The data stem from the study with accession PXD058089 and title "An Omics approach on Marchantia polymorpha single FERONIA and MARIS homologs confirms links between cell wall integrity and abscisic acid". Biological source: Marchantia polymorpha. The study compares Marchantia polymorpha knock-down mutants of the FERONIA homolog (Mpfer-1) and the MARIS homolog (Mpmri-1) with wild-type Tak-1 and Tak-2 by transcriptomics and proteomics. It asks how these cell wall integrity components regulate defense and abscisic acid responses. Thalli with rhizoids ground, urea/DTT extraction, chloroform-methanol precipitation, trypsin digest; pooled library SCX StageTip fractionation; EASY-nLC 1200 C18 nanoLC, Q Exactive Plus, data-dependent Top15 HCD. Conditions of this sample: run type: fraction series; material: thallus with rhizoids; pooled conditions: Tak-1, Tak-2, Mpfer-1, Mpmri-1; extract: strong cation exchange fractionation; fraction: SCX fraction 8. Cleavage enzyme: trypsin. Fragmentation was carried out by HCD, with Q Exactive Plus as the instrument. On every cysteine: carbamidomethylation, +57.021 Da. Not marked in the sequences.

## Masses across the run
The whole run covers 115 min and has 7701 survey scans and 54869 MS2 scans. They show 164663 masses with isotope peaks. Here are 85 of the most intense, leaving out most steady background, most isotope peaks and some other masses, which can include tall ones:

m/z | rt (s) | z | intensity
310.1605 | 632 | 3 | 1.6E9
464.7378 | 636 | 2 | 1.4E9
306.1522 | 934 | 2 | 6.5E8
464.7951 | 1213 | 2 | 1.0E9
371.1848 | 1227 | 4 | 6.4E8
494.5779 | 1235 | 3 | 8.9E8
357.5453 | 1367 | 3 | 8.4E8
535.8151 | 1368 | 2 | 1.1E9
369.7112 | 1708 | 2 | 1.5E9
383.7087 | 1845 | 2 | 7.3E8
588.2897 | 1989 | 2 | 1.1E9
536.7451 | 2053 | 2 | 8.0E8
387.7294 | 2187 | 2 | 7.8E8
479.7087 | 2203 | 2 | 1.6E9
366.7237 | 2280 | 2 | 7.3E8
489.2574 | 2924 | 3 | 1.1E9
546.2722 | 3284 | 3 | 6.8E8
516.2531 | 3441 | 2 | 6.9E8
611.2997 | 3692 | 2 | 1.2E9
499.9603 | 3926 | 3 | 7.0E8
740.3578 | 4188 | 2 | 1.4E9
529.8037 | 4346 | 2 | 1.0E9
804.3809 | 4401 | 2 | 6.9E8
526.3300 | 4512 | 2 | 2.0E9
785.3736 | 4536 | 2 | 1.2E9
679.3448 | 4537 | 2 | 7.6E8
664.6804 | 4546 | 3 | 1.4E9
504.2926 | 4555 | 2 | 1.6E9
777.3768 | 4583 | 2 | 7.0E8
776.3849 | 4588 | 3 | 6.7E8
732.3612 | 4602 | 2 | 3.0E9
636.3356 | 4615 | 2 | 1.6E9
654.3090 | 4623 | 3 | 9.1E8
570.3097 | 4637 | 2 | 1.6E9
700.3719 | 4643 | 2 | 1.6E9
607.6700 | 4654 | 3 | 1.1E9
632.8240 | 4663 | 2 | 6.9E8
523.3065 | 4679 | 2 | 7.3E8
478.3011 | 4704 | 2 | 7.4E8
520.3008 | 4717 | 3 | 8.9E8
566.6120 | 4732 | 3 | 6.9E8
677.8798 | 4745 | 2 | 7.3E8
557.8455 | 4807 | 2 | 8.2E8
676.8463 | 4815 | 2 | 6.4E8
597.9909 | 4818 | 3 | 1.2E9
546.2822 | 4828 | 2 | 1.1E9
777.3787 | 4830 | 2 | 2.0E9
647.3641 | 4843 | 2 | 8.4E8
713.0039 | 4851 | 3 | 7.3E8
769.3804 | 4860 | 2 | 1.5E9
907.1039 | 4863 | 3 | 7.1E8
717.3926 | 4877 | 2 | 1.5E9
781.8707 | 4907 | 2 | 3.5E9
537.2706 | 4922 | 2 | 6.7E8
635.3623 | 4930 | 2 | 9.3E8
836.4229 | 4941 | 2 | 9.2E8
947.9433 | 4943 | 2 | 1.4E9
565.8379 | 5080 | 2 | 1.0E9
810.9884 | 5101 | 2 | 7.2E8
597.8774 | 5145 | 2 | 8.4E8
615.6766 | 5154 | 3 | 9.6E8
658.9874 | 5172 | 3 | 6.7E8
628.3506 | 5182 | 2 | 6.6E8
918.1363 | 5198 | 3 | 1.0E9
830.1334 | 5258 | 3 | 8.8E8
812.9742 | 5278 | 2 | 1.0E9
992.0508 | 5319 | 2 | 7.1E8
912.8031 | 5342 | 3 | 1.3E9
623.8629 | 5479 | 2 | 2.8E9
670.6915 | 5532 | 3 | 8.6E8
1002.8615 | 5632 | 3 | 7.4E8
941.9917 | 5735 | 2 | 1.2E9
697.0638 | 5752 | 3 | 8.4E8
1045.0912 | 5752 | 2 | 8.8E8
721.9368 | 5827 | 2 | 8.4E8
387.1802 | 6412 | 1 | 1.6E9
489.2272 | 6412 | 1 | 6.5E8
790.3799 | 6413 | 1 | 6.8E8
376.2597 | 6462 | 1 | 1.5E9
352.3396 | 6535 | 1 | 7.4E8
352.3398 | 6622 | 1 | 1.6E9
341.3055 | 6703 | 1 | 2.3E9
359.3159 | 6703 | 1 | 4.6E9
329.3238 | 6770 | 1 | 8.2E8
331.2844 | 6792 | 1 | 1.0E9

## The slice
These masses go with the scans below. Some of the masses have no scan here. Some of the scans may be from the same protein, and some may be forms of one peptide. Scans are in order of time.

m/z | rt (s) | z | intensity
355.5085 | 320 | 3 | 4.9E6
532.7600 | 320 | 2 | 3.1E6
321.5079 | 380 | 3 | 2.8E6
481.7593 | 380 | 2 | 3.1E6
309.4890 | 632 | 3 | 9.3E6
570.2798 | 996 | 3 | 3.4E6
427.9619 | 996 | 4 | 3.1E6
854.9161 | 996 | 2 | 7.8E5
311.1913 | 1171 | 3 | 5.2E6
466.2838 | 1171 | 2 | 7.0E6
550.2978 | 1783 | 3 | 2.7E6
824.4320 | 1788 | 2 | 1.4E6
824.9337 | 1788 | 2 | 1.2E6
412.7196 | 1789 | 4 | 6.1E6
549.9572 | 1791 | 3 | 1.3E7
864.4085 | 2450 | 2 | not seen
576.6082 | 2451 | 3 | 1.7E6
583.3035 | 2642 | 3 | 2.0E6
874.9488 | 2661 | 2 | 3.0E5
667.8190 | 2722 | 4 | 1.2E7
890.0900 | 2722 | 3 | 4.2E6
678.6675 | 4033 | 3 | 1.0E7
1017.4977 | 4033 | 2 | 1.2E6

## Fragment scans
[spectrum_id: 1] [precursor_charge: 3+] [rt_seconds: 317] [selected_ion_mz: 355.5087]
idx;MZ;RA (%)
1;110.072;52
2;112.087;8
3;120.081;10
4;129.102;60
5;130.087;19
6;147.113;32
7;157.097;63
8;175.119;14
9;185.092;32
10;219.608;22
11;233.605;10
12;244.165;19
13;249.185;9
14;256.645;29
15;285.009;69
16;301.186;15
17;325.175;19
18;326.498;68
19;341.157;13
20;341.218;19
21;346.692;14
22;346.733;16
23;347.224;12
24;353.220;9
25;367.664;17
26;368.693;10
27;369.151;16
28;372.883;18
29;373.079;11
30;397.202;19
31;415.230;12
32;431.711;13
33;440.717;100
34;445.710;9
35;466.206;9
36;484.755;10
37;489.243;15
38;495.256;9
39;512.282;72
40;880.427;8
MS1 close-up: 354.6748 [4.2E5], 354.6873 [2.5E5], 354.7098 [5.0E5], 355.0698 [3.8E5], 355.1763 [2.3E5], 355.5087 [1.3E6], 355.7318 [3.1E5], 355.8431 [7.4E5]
Fragment ions: 147.11 y1 +K; 244.17 y2 +P; 301.19 y3 +G; 415.23 y4 +N; 512.28 y5 +P; 256.65 y5++; 325.18 y6++ +H; 368.69 y7++ +S; 397.20 y8++ +G; 880.43 y9 +S; 440.72 y9++; 489.24 y10++ +P; 326.50 y10+++; 185.09 b2 +SP; 129.10 y1-H2O; 130.09 y1-NH3; 495.26 y5-NH3; 431.71 y9-H2O++; 157.10 a2; 369.15 int(SGSH); 466.21 int(PSGSH); 110.07 H immonium
Ranking:
* SPSGSHPNGPK: 0.99
Source protein: BAT2 N-terminal domain-containing protein (AXG93_1487s1160, A0A176WN51)

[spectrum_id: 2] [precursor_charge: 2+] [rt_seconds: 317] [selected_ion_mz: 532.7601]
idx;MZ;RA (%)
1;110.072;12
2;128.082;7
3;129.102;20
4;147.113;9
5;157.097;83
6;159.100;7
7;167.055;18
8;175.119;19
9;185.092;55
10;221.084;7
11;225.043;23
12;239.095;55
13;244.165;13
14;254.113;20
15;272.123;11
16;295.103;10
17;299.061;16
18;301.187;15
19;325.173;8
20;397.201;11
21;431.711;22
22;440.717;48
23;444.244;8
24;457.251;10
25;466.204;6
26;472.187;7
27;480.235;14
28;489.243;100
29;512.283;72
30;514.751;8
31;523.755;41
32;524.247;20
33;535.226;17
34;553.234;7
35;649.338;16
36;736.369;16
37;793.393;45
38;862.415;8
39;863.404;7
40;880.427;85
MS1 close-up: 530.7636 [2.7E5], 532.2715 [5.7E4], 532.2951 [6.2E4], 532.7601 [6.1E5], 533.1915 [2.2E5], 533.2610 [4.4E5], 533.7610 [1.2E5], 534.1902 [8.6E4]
Same neutral mass as scan 1, at another charge and at about the same time. Shared peaks include scan 1's y2, y3, y5, y6++, y8++, y9, y9++ and y10++.
Fragment ions: 147.11 y1 +K; 244.17 y2 +P; 301.19 y3 +G; 512.28 y5 +PN; 649.34 y6 +H; 325.17 y6++; 736.37 y7 +S; 793.39 y8 +G; 397.20 y8++; 880.43 y9 +S; 440.72 y9++; 489.24 y10++ +P; 185.09 b2 +SP; 272.12 b3 +S; 553.23 b6 +GSH; 129.10 y1-H2O; 862.42 y9-H2O; 863.40 y9-NH3; 431.71 y9-H2O++; 480.24 y10-H2O++; 254.11 b3-H2O; 535.23 b6-H2O; 157.10 a2; 523.76 precursor-H2O++; 524.25 precursor-NH3++; 466.20 int(PSGSH); 110.07 H immonium
Ranking:
* SPSGSHPNGPK: 0.99
Source protein: BAT2 N-terminal domain-containing protein (AXG93_1487s1160, A0A176WN51)

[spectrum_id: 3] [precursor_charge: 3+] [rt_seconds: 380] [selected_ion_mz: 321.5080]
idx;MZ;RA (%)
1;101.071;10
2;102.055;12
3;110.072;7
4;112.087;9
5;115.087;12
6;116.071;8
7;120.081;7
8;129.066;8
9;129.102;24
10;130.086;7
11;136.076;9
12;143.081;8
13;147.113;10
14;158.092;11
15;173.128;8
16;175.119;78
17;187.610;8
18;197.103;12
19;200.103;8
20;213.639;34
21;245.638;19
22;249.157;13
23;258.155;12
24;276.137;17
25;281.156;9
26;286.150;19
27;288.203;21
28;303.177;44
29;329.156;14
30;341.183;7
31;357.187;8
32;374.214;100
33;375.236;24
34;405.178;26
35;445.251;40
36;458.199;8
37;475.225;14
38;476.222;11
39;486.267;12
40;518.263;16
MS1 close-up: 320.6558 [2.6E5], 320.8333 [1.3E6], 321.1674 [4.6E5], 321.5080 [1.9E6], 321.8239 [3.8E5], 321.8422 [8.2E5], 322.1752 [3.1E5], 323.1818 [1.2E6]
Fragment ions: 175.12 y1 +R; 303.18 y2 +Q; 374.21 y3 +A; 187.61 y3++; 445.25 y4 +A; 276.14 b2 +M(+15.99)K; 405.18 b3 +E; 518.26 b4 +I; 158.09 y1-NH3; 286.15 y2-NH3; 357.19 y3-NH3; 341.18 b3-CH4SO; 115.09 int(AA-CO); 143.08 int(AA); 200.10 int(AQ); 101.07 Q immonium; 102.06 E immonium; 112.09 R-NH3 immonium
Ranking:
* M(+15.99)KEIAAQR: 0.99
Source protein: BAT2 N-terminal domain-containing protein (AXG93_1487s1160, A0A176WN51)

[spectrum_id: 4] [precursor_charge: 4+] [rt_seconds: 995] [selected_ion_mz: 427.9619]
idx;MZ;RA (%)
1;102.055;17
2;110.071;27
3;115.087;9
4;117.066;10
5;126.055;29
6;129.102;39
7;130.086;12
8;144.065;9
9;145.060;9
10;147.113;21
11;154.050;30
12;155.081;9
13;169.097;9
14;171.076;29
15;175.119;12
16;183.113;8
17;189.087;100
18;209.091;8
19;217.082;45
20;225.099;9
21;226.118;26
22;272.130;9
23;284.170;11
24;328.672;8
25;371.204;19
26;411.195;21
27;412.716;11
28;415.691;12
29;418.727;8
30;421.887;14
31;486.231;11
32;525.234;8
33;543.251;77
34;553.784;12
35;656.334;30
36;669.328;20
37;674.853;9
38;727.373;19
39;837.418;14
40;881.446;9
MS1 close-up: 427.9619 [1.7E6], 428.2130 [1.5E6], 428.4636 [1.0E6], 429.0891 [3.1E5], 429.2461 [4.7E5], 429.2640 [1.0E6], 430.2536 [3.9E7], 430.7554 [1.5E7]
Fragment ions: 147.11 y1 +K; 284.17 y2 +H; 371.20 y3 +S; 486.23 y4 +D; 543.25 y5 +G; 272.13 y5++; 656.33 y6 +L; 328.67 y6++; 727.37 y7 +A; 412.72 y8++ +P; 881.45 y9 +G; 553.78 y11++ +PQ; 674.85 y13++ +NK; 217.08 b2 +SE; 129.10 y1-H2O; 130.09 y1-NH3; 189.09 a2; 117.07 int(GS-CO); 145.06 int(GS); 155.08 int(GP); 169.10 int(PA); 225.10 int(SH); 226.12 int(PQ); 102.06 E immonium; 110.07 H immonium
Ranking:
* SEGSNKPQGPALGDSHK: 0.99
Source protein: BAT2 N-terminal domain-containing protein (AXG93_1487s1160, A0A176WN51)

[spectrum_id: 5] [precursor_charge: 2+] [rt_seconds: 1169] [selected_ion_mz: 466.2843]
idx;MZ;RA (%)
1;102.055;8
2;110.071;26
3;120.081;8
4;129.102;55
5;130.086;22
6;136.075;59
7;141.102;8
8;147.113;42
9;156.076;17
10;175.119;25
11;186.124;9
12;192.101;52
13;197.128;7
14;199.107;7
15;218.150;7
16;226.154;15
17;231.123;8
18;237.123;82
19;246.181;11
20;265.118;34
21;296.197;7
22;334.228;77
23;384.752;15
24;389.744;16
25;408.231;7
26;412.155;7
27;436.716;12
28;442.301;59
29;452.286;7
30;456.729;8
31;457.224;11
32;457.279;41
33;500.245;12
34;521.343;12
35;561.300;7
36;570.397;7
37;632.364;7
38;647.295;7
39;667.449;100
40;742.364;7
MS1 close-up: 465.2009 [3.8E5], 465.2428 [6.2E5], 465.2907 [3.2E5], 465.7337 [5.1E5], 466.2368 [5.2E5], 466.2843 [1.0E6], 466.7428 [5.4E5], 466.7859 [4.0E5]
Fragment ions: 147.11 y1 +K; 246.18 y2 +V; 442.30 y4 +PV; 570.40 y5 +K; 667.45 y6 +P; 334.23 y6++; 384.75 y7++ +T; 265.12 b2 +YT; 129.10 y1-H2O; 130.09 y1-NH3; 237.12 a2; 457.28 precursor-H2O++; 197.13 int(PV); 199.11 int(TP); 226.15 int(PK); 296.20 int(PVV); 521.34 int(PKPVV); 136.08 Y immonium
Ranking:
* YTPKPVVK: 0.99
Source protein: BAT2 N-terminal domain-containing protein (AXG93_1487s1160, A0A176WN51)

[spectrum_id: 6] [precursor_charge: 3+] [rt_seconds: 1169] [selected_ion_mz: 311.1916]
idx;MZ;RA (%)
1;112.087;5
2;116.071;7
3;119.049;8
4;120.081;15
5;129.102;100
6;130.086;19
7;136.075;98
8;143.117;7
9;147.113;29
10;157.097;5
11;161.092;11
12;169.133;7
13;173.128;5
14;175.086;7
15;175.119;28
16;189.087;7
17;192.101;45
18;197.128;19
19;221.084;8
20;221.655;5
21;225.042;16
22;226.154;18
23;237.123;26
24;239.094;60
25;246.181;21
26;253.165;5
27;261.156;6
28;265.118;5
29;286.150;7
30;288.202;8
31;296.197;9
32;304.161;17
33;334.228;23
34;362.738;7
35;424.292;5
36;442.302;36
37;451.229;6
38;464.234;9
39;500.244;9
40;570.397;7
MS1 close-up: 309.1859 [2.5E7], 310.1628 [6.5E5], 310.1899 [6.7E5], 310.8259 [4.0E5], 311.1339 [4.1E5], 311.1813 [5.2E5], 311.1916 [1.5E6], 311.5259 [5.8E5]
The same neutral mass as scan 5, in a different charge state and at about the same time. Recurring here: scan 5's b2, y1, y2, y4, y5 and y6++.
Fragment ions: 147.11 y1 +K; 246.18 y2 +V; 173.13 y3++ +V; 442.30 y4 +P; 221.66 y4++; 570.40 y5 +K; 334.23 y6++ +P; 265.12 b2 +YT; 129.10 y1-H2O; 130.09 y1-NH3; 424.29 y4-H2O; 237.12 a2; 296.20 int(PVV); 136.08 Y immonium
Ranking:
* YTPKPVVK: 0.99
Source protein: BAT2 N-terminal domain-containing protein (AXG93_1487s1160, A0A176WN51)

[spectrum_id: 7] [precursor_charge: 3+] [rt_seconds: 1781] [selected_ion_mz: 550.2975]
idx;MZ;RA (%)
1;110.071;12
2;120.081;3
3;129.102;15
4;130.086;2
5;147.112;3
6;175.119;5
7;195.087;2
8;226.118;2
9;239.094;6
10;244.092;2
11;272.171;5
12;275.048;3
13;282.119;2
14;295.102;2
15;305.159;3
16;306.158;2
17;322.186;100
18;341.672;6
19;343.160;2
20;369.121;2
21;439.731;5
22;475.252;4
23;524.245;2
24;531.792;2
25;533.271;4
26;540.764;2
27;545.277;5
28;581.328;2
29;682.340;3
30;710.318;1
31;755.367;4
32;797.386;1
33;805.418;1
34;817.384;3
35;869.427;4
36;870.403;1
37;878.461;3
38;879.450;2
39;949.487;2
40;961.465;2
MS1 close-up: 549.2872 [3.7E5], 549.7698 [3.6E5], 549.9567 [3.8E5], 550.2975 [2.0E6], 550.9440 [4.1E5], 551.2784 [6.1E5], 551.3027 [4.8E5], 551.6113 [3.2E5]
Fragment ions: 175.12 y1 +R; 545.28 y6; 682.34 y7 +H; 341.67 y7++; 878.46 y9 +PV; 439.73 y9++; 949.49 y10 +A; 475.25 y10++; 531.79 y11++ +I; 581.33 y12++ +V; 226.12 b2-H2O; 343.16 int(DQV); 110.07 H immonium
Ranking:
* DKDQVIAPVHGAGQGR as its M+1 isotope: 0.85
Source protein: BAT2 N-terminal domain-containing protein (AXG93_1487s1160, A0A176WN51)

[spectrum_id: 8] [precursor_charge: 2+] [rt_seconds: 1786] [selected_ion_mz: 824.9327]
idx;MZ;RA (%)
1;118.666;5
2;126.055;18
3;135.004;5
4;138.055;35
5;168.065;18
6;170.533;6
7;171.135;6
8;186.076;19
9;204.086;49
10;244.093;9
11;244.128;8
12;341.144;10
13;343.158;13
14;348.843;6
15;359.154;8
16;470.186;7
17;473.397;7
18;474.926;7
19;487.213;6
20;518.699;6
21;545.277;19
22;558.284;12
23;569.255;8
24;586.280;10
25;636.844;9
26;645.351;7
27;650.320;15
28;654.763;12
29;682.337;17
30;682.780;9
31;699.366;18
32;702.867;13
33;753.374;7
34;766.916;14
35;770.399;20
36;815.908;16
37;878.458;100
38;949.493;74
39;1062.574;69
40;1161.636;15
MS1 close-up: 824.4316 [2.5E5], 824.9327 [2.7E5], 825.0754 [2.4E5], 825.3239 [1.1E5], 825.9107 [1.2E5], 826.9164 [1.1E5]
Fragment ions: 545.28 y6; 682.34 y7 +H; 878.46 y9 +PV; 949.49 y10 +A; 1062.57 y11 +I; 1161.64 y12 +V; 645.35 y13++ +Q; 702.87 y14++ +D; 766.92 y15++ +K; 244.13 b2 +DK; 359.15 b3 +D; 487.21 b4 +Q; 586.28 b5 +V; 699.37 b6 +I; 770.40 b7 +A; 636.84 y13-NH3++; 341.14 b3-H2O; 470.19 b4-NH3; 569.26 b5-NH3; 753.37 b7-NH3; 558.28 a5; 815.91 precursor-NH3++; 244.09 int(DQ); 343.16 int(DQV)
Ranking:
* DKDQVIAPVHGAGQGR as its M+1 isotope: 0.99
Source protein: BAT2 N-terminal domain-containing protein (AXG93_1487s1160, A0A176WN51)

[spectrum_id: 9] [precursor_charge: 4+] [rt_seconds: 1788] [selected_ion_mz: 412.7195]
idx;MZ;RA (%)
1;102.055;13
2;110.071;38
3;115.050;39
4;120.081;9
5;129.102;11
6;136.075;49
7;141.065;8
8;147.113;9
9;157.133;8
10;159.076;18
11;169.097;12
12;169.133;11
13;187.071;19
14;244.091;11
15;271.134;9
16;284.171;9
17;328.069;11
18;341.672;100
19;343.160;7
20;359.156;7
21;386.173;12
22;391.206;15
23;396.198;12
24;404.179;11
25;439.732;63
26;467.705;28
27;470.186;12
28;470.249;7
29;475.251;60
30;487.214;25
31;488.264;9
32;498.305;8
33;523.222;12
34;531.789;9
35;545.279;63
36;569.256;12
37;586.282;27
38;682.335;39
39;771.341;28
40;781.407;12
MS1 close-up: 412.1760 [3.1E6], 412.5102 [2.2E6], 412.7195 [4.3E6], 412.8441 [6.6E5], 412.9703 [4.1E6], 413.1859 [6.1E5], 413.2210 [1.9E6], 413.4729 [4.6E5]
Fragment ions: 545.28 y6; 682.34 y7 +H; 341.67 y7++; 781.41 y8 +V; 391.21 y8++; 439.73 y9++ +P; 475.25 y10++ +A; 531.79 y11++ +I; 359.16 b3 +DKD; 487.21 b4 +Q; 586.28 b5 +V; 470.19 b4-NH3; 569.26 b5-NH3; 169.10 int(AP); 244.09 int(DQ); 343.16 int(DQV); 110.07 H immonium
Ranking:
* DKDQVIAPVHGAGQGR: 0.99
Source protein: BAT2 N-terminal domain-containing protein (AXG93_1487s1160, A0A176WN51)

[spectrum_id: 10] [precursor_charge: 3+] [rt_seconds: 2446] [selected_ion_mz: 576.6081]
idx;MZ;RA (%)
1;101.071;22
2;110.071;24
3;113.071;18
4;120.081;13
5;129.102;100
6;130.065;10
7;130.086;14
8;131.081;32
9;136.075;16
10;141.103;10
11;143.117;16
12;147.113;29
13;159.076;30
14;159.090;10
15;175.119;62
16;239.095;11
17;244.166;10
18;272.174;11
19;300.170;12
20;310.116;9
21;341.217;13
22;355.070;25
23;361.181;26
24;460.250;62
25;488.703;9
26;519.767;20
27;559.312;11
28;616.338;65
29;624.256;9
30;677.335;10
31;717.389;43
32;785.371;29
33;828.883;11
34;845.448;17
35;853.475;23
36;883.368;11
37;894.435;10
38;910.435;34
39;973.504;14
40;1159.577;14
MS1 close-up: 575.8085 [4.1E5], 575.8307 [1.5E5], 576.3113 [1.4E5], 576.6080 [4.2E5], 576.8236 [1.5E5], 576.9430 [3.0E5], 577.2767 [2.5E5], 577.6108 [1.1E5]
Fragment ions: 175.12 y1 +R; 361.18 y3 +AD; 460.25 y4 +V; 559.31 y5 +V; 616.34 y6 +G; 717.39 y7 +T; 845.45 y8 +Q; 973.50 y9 +Q; 1159.58 y10 +W; 677.34 y12++ +GH; 785.37 y14++ +TD; 828.88 y15++ +S; 159.08 b2 +AS; 883.37 b8; 131.08 a2; 310.12 int(DGH); 101.07 Q immonium; 110.07 H immonium; 159.09 W immonium
Ranking:
* ASTDGHWQQTGVVADR: 0.99
Source protein: BAT2 N-terminal domain-containing protein (AXG93_1487s1160, A0A176WN51)

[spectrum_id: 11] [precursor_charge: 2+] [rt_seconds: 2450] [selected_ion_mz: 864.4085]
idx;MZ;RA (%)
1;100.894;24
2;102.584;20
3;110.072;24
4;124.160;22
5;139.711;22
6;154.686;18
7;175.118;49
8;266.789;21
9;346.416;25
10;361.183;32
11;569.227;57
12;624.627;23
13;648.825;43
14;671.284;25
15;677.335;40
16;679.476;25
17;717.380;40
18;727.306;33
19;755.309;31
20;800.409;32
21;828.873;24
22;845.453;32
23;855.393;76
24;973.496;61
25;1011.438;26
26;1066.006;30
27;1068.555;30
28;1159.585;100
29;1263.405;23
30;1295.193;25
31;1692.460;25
The same neutral mass as scan 10, in a different charge state and at about the same time. The peaks in common include that scan's y1, y3, y7, y8, y9, y10 and y12++.
Fragment ions: 175.12 y1 +R; 361.18 y3 +AD; 717.38 y7; 845.45 y8 +Q; 973.50 y9 +Q; 1159.59 y10 +W; 648.83 y11++ +H; 677.34 y12++ +G; 569.23 b6; 755.31 b7 +W; 855.39 precursor-H2O++; 110.07 H immonium
Ranking:
* ASTDGHWQQTGVVADR: 0.99
Source protein: BAT2 N-terminal domain-containing protein (AXG93_1487s1160, A0A176WN51)

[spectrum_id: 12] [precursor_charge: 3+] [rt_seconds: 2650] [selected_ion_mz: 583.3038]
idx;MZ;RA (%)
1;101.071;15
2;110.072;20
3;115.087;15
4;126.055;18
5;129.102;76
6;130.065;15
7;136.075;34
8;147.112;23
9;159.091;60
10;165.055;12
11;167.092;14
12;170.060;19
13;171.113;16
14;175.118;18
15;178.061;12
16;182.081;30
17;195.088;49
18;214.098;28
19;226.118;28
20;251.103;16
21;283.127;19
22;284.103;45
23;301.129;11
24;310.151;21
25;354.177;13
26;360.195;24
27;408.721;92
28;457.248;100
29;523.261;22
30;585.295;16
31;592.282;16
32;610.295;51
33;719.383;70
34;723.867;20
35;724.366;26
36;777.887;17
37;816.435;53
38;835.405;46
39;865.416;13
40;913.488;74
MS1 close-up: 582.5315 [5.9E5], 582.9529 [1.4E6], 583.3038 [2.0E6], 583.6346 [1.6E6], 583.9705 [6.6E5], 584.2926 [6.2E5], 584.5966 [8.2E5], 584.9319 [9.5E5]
Fragment ions: 175.12 y1 +R; 719.38 y6; 360.20 y6++; 816.44 y7 +P; 408.72 y7++; 913.49 y8 +P; 457.25 y8++; 310.15 b3 +TAH; 523.26 b5 +VN; 610.30 b6 +S; 354.18 b7++ +P; 835.41 b8 +Q; 592.28 b6-H2O; 171.11 int(VA); 226.12 int(PQ); 101.07 Q immonium; 110.07 H immonium; 136.08 Y immonium
Ranking:
* TAHVNSPQPPPVAYNR: 0.90
Source protein: BAT2 N-terminal domain-containing protein (AXG93_1487s1160, A0A176WN51)

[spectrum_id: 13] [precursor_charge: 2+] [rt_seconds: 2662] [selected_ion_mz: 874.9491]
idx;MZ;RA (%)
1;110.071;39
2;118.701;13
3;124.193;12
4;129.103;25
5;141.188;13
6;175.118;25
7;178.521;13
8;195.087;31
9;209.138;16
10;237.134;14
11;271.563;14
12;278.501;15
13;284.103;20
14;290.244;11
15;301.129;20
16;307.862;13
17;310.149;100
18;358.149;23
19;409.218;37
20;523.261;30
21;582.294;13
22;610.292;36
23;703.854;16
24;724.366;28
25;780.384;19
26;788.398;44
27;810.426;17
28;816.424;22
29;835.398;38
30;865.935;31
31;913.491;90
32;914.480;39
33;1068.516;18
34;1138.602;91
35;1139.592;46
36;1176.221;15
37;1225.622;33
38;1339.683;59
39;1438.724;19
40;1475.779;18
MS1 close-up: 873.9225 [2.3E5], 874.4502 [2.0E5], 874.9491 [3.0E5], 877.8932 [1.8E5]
Fragment ions: 175.12 y1 +R; 816.42 y7; 913.49 y8 +P; 1138.60 y10 +PQ; 1339.68 y12 +NS; 1438.72 y13 +V; 788.40 y14++ +H; 310.15 b3 +TAH; 409.22 b4 +V; 523.26 b5 +N; 610.29 b6 +S; 835.40 b8 +PQ; 1225.62 b12; 582.29 a6; 865.94 precursor-NH3++; 209.14 int(HV-CO); 237.13 int(HV); 110.07 H immonium
Ranking:
* TAHVNSPQPPPVAYNR as its M+1 isotope: 0.99
Source protein: BAT2 N-terminal domain-containing protein (AXG93_1487s1160, A0A176WN51)

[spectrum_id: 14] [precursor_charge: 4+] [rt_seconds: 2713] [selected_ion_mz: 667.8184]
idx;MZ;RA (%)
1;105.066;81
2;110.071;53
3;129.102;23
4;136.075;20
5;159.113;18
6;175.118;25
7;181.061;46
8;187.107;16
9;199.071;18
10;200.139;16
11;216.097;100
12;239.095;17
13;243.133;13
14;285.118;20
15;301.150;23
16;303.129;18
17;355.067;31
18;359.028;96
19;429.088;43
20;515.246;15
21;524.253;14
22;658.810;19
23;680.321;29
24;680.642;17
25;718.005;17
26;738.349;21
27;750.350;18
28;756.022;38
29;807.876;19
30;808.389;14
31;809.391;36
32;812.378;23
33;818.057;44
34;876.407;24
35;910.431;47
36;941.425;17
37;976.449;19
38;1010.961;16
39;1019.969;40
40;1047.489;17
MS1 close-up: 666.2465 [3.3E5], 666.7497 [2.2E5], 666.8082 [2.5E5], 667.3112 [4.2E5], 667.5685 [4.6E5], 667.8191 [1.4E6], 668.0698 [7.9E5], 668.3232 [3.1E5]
Fragment ions: 175.12 y1 +R; 738.35 y6; 809.39 y7 +A; 910.43 y8 +T; 1047.49 y9 +H; 524.25 y9++; 807.88 y15++; 876.41 y16++ +H; 976.45 y18++ +AE; 1019.97 y19++ +S; 680.32 y19+++; 718.01 y20+++ +L; 756.02 y21+++ +N; 818.06 y23+++ +SV; 216.10 b2 +SQ; 303.13 b3 +S; 515.25 y9-H2O++; 1010.96 y19-H2O++; 199.07 b2-NH3; 285.12 b3-H2O; 159.11 int(SV-CO); 187.11 int(SV); 301.15 int(SVN); 110.07 H immonium; 136.08 Y immonium
Ranking:
* SQSVNLSAEHDQGPVAHTAANQYSR as its M+1 isotope: 0.98
Source protein: BAT2 N-terminal domain-containing protein (AXG93_1487s1160, A0A176WN51)

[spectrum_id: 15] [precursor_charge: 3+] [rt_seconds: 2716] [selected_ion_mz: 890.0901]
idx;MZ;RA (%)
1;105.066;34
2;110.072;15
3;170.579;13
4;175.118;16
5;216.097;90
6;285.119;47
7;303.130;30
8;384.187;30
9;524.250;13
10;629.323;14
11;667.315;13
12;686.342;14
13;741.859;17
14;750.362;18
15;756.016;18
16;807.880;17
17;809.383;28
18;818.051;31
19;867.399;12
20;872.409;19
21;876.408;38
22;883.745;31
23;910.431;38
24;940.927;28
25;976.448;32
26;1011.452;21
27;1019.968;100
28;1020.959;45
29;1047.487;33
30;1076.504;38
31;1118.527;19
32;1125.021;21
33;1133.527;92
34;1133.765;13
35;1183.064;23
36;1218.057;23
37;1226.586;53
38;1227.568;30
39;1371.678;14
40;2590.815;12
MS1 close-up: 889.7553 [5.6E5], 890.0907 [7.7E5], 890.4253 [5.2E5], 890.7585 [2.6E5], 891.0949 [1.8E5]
Fragment ions: 175.12 y1 +R; 667.32 y5; 809.38 y7 +AA; 910.43 y8 +T; 1047.49 y9 +H; 524.25 y9++; 1118.53 y10 +A; 1371.68 y13 +GPV; 686.34 y13++; 750.36 y14++ +Q; 807.88 y15++ +D; 876.41 y16++ +H; 940.93 y17++ +E; 976.45 y18++ +A; 1019.97 y19++ +S; 1076.50 y20++ +L; 1133.53 y21++ +N; 1183.06 y22++ +V; 1226.59 y23++ +S; 818.05 y23+++; 216.10 b2 +SQ; 303.13 b3 +S; 629.32 b6 +VNL; 741.86 y14-NH3++; 867.40 y16-H2O++; 1011.45 y19-NH3++; 1125.02 y21-NH3++; 1218.06 y23-NH3++; 285.12 b3-H2O; 384.19 b4-H2O; 883.75 precursor-H2O+++; 110.07 H immonium
Ranking:
* SQSVNLSAEHDQGPVAHTAANQYSR as its M+1 isotope: 0.99
Source protein: BAT2 N-terminal domain-containing protein (AXG93_1487s1160, A0A176WN51)

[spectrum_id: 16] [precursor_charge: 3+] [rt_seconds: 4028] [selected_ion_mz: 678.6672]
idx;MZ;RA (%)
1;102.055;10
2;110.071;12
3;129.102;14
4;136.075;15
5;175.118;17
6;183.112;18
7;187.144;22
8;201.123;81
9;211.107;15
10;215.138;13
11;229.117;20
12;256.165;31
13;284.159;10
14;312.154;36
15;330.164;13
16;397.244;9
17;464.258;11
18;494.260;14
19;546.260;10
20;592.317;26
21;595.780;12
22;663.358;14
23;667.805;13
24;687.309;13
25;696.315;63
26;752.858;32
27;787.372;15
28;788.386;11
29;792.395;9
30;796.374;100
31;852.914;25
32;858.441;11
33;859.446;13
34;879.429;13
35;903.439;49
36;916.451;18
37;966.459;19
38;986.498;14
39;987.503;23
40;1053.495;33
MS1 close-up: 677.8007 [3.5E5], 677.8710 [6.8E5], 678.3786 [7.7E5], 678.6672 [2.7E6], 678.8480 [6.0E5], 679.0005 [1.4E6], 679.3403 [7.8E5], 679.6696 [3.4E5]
Fragment ions: 175.12 y1 +R; 464.26 y4 +AAF; 592.32 y6 +GA; 663.36 y7 +A; 792.40 y8 +E; 879.43 y9 +S; 966.46 y10 +S; 1053.50 y11 +S; 595.78 y12++ +H; 667.81 y14++ +SG; 696.32 y15++ +G; 752.86 y16++ +L; 796.37 y17++ +S; 852.91 y18++ +L; 903.44 y19++ +T; 229.12 b2 +EV; 330.16 b3 +T; 687.31 y15-H2O++; 787.37 y17-H2O++; 211.11 b2-H2O; 312.15 b3-H2O; 102.06 a1; 201.12 a2; 187.14 int(TL-CO); 215.14 int(TL); 110.07 H immonium
Ranking:
* EVTLSLGSGHSSSEAGAAAFR: 0.99
Source protein: BAT2 N-terminal domain-containing protein (AXG93_1487s1160, A0A176WN51)
Another precursor seems to contribute: AALIQQALEQNR, 2+, precursor 677.88. Ions: 256.17 b3; 546.26 y4; 858.44 y7; 986.50 y8

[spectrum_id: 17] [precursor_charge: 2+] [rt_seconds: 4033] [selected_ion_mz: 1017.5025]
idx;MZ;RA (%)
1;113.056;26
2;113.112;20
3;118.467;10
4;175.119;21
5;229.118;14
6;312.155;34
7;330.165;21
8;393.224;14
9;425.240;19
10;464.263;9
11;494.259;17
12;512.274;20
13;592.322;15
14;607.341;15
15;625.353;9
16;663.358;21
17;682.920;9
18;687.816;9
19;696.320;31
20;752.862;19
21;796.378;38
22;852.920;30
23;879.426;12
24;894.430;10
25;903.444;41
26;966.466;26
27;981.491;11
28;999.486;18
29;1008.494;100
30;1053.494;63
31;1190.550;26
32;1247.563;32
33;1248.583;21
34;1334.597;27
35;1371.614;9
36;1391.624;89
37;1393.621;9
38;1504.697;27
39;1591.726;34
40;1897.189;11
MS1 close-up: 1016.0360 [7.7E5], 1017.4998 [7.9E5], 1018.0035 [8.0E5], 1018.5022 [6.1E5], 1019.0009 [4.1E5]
The same neutral mass as scan 16, at another charge and at about the same time. Shared peaks include scan 16's y9, y10, y11, y15++, y16++, y17++, y18++ and y19++.
Fragment ions: 175.12 y1 +R; 393.22 y3 +AF; 464.26 y4 +A; 592.32 y6 +GA; 663.36 y7 +A; 879.43 y9 +SE; 966.47 y10 +S; 1053.49 y11 +S; 1190.55 y12 +H; 1247.56 y13 +G; 1334.60 y14 +S; 1391.62 y15 +G; 696.32 y15++; 1504.70 y16 +L; 752.86 y16++; 1591.73 y17 +S; 796.38 y17++; 852.92 y18++ +L; 903.44 y19++ +T; 229.12 b2 +EV; 330.17 b3 +T; 981.49 b10; 1371.61 b14; 687.82 y15-NH3++; 894.43 y19-H2O++; 312.16 b3-H2O; 425.24 b4-H2O; 512.27 b5-H2O; 625.35 b6-H2O; 1008.49 precursor-H2O++
Ranking:
* EVTLSLGSGHSSSEAGAAAFR: 0.99
Source protein: BAT2 N-terminal domain-containing protein (AXG93_1487s1160, A0A176WN51)

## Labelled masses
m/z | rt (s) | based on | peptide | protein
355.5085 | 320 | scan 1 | SPSGSHPNGPK | BAT2 N-terminal domain-containing protein (A0A176WN51)
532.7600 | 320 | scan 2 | SPSGSHPNGPK | BAT2 N-terminal domain-containing protein (A0A176WN51)
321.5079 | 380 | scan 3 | M(+15.99)KEIAAQR | BAT2 N-terminal domain-containing protein (A0A176WN51)
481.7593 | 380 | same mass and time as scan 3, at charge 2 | M(+15.99)KEIAAQR | BAT2 N-terminal domain-containing protein (A0A176WN51)
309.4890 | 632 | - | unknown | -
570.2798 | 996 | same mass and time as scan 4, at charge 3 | SEGSNKPQGPALGDSHK | BAT2 N-terminal domain-containing protein (A0A176WN51)
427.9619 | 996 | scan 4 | SEGSNKPQGPALGDSHK | BAT2 N-terminal domain-containing protein (A0A176WN51)
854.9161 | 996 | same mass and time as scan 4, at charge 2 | SEGSNKPQGPALGDSHK | BAT2 N-terminal domain-containing protein (A0A176WN51)
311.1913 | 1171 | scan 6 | YTPKPVVK | BAT2 N-terminal domain-containing protein (A0A176WN51)
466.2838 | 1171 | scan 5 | YTPKPVVK | BAT2 N-terminal domain-containing protein (A0A176WN51)
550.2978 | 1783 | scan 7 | DKDQVIAPVHGAGQGR as its M+1 isotope | BAT2 N-terminal domain-containing protein (A0A176WN51)
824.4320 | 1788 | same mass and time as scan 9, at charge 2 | DKDQVIAPVHGAGQGR | BAT2 N-terminal domain-containing protein (A0A176WN51)
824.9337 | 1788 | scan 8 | DKDQVIAPVHGAGQGR as its M+1 isotope | BAT2 N-terminal domain-containing protein (A0A176WN51)
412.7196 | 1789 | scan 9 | DKDQVIAPVHGAGQGR | BAT2 N-terminal domain-containing protein (A0A176WN51)
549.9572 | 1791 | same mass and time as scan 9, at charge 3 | DKDQVIAPVHGAGQGR | BAT2 N-terminal domain-containing protein (A0A176WN51)
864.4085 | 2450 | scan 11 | ASTDGHWQQTGVVADR | BAT2 N-terminal domain-containing protein (A0A176WN51)
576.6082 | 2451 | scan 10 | ASTDGHWQQTGVVADR | BAT2 N-terminal domain-containing protein (A0A176WN51)
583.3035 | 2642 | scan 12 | TAHVNSPQPPPVAYNR | BAT2 N-terminal domain-containing protein (A0A176WN51)
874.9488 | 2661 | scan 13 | TAHVNSPQPPPVAYNR as its M+1 isotope | BAT2 N-terminal domain-containing protein (A0A176WN51)
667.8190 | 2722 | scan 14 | SQSVNLSAEHDQGPVAHTAANQYSR as its M+1 isotope | BAT2 N-terminal domain-containing protein (A0A176WN51)
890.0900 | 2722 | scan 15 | SQSVNLSAEHDQGPVAHTAANQYSR as its M+1 isotope | BAT2 N-terminal domain-containing protein (A0A176WN51)
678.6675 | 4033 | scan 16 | EVTLSLGSGHSSSEAGAAAFR | BAT2 N-terminal domain-containing protein (A0A176WN51)
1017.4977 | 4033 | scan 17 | EVTLSLGSGHSSSEAGAAAFR | BAT2 N-terminal domain-containing protein (A0A176WN51)

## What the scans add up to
- Scans 1, 2, 3, 4, 5, 6, 7, 8, 9, 10, 11, 12, 13, 14, 15, 16 and 17: 9 peptides of BAT2 N-terminal domain-containing protein (AXG93_1487s1160, A0A176WN51). These scans cover residues 991-998, 1258-1278, 1432-1442, 1478-1485, 1640-1655, 1773-1788, 1875-1890 and 1910-1951 of its 2053 residues.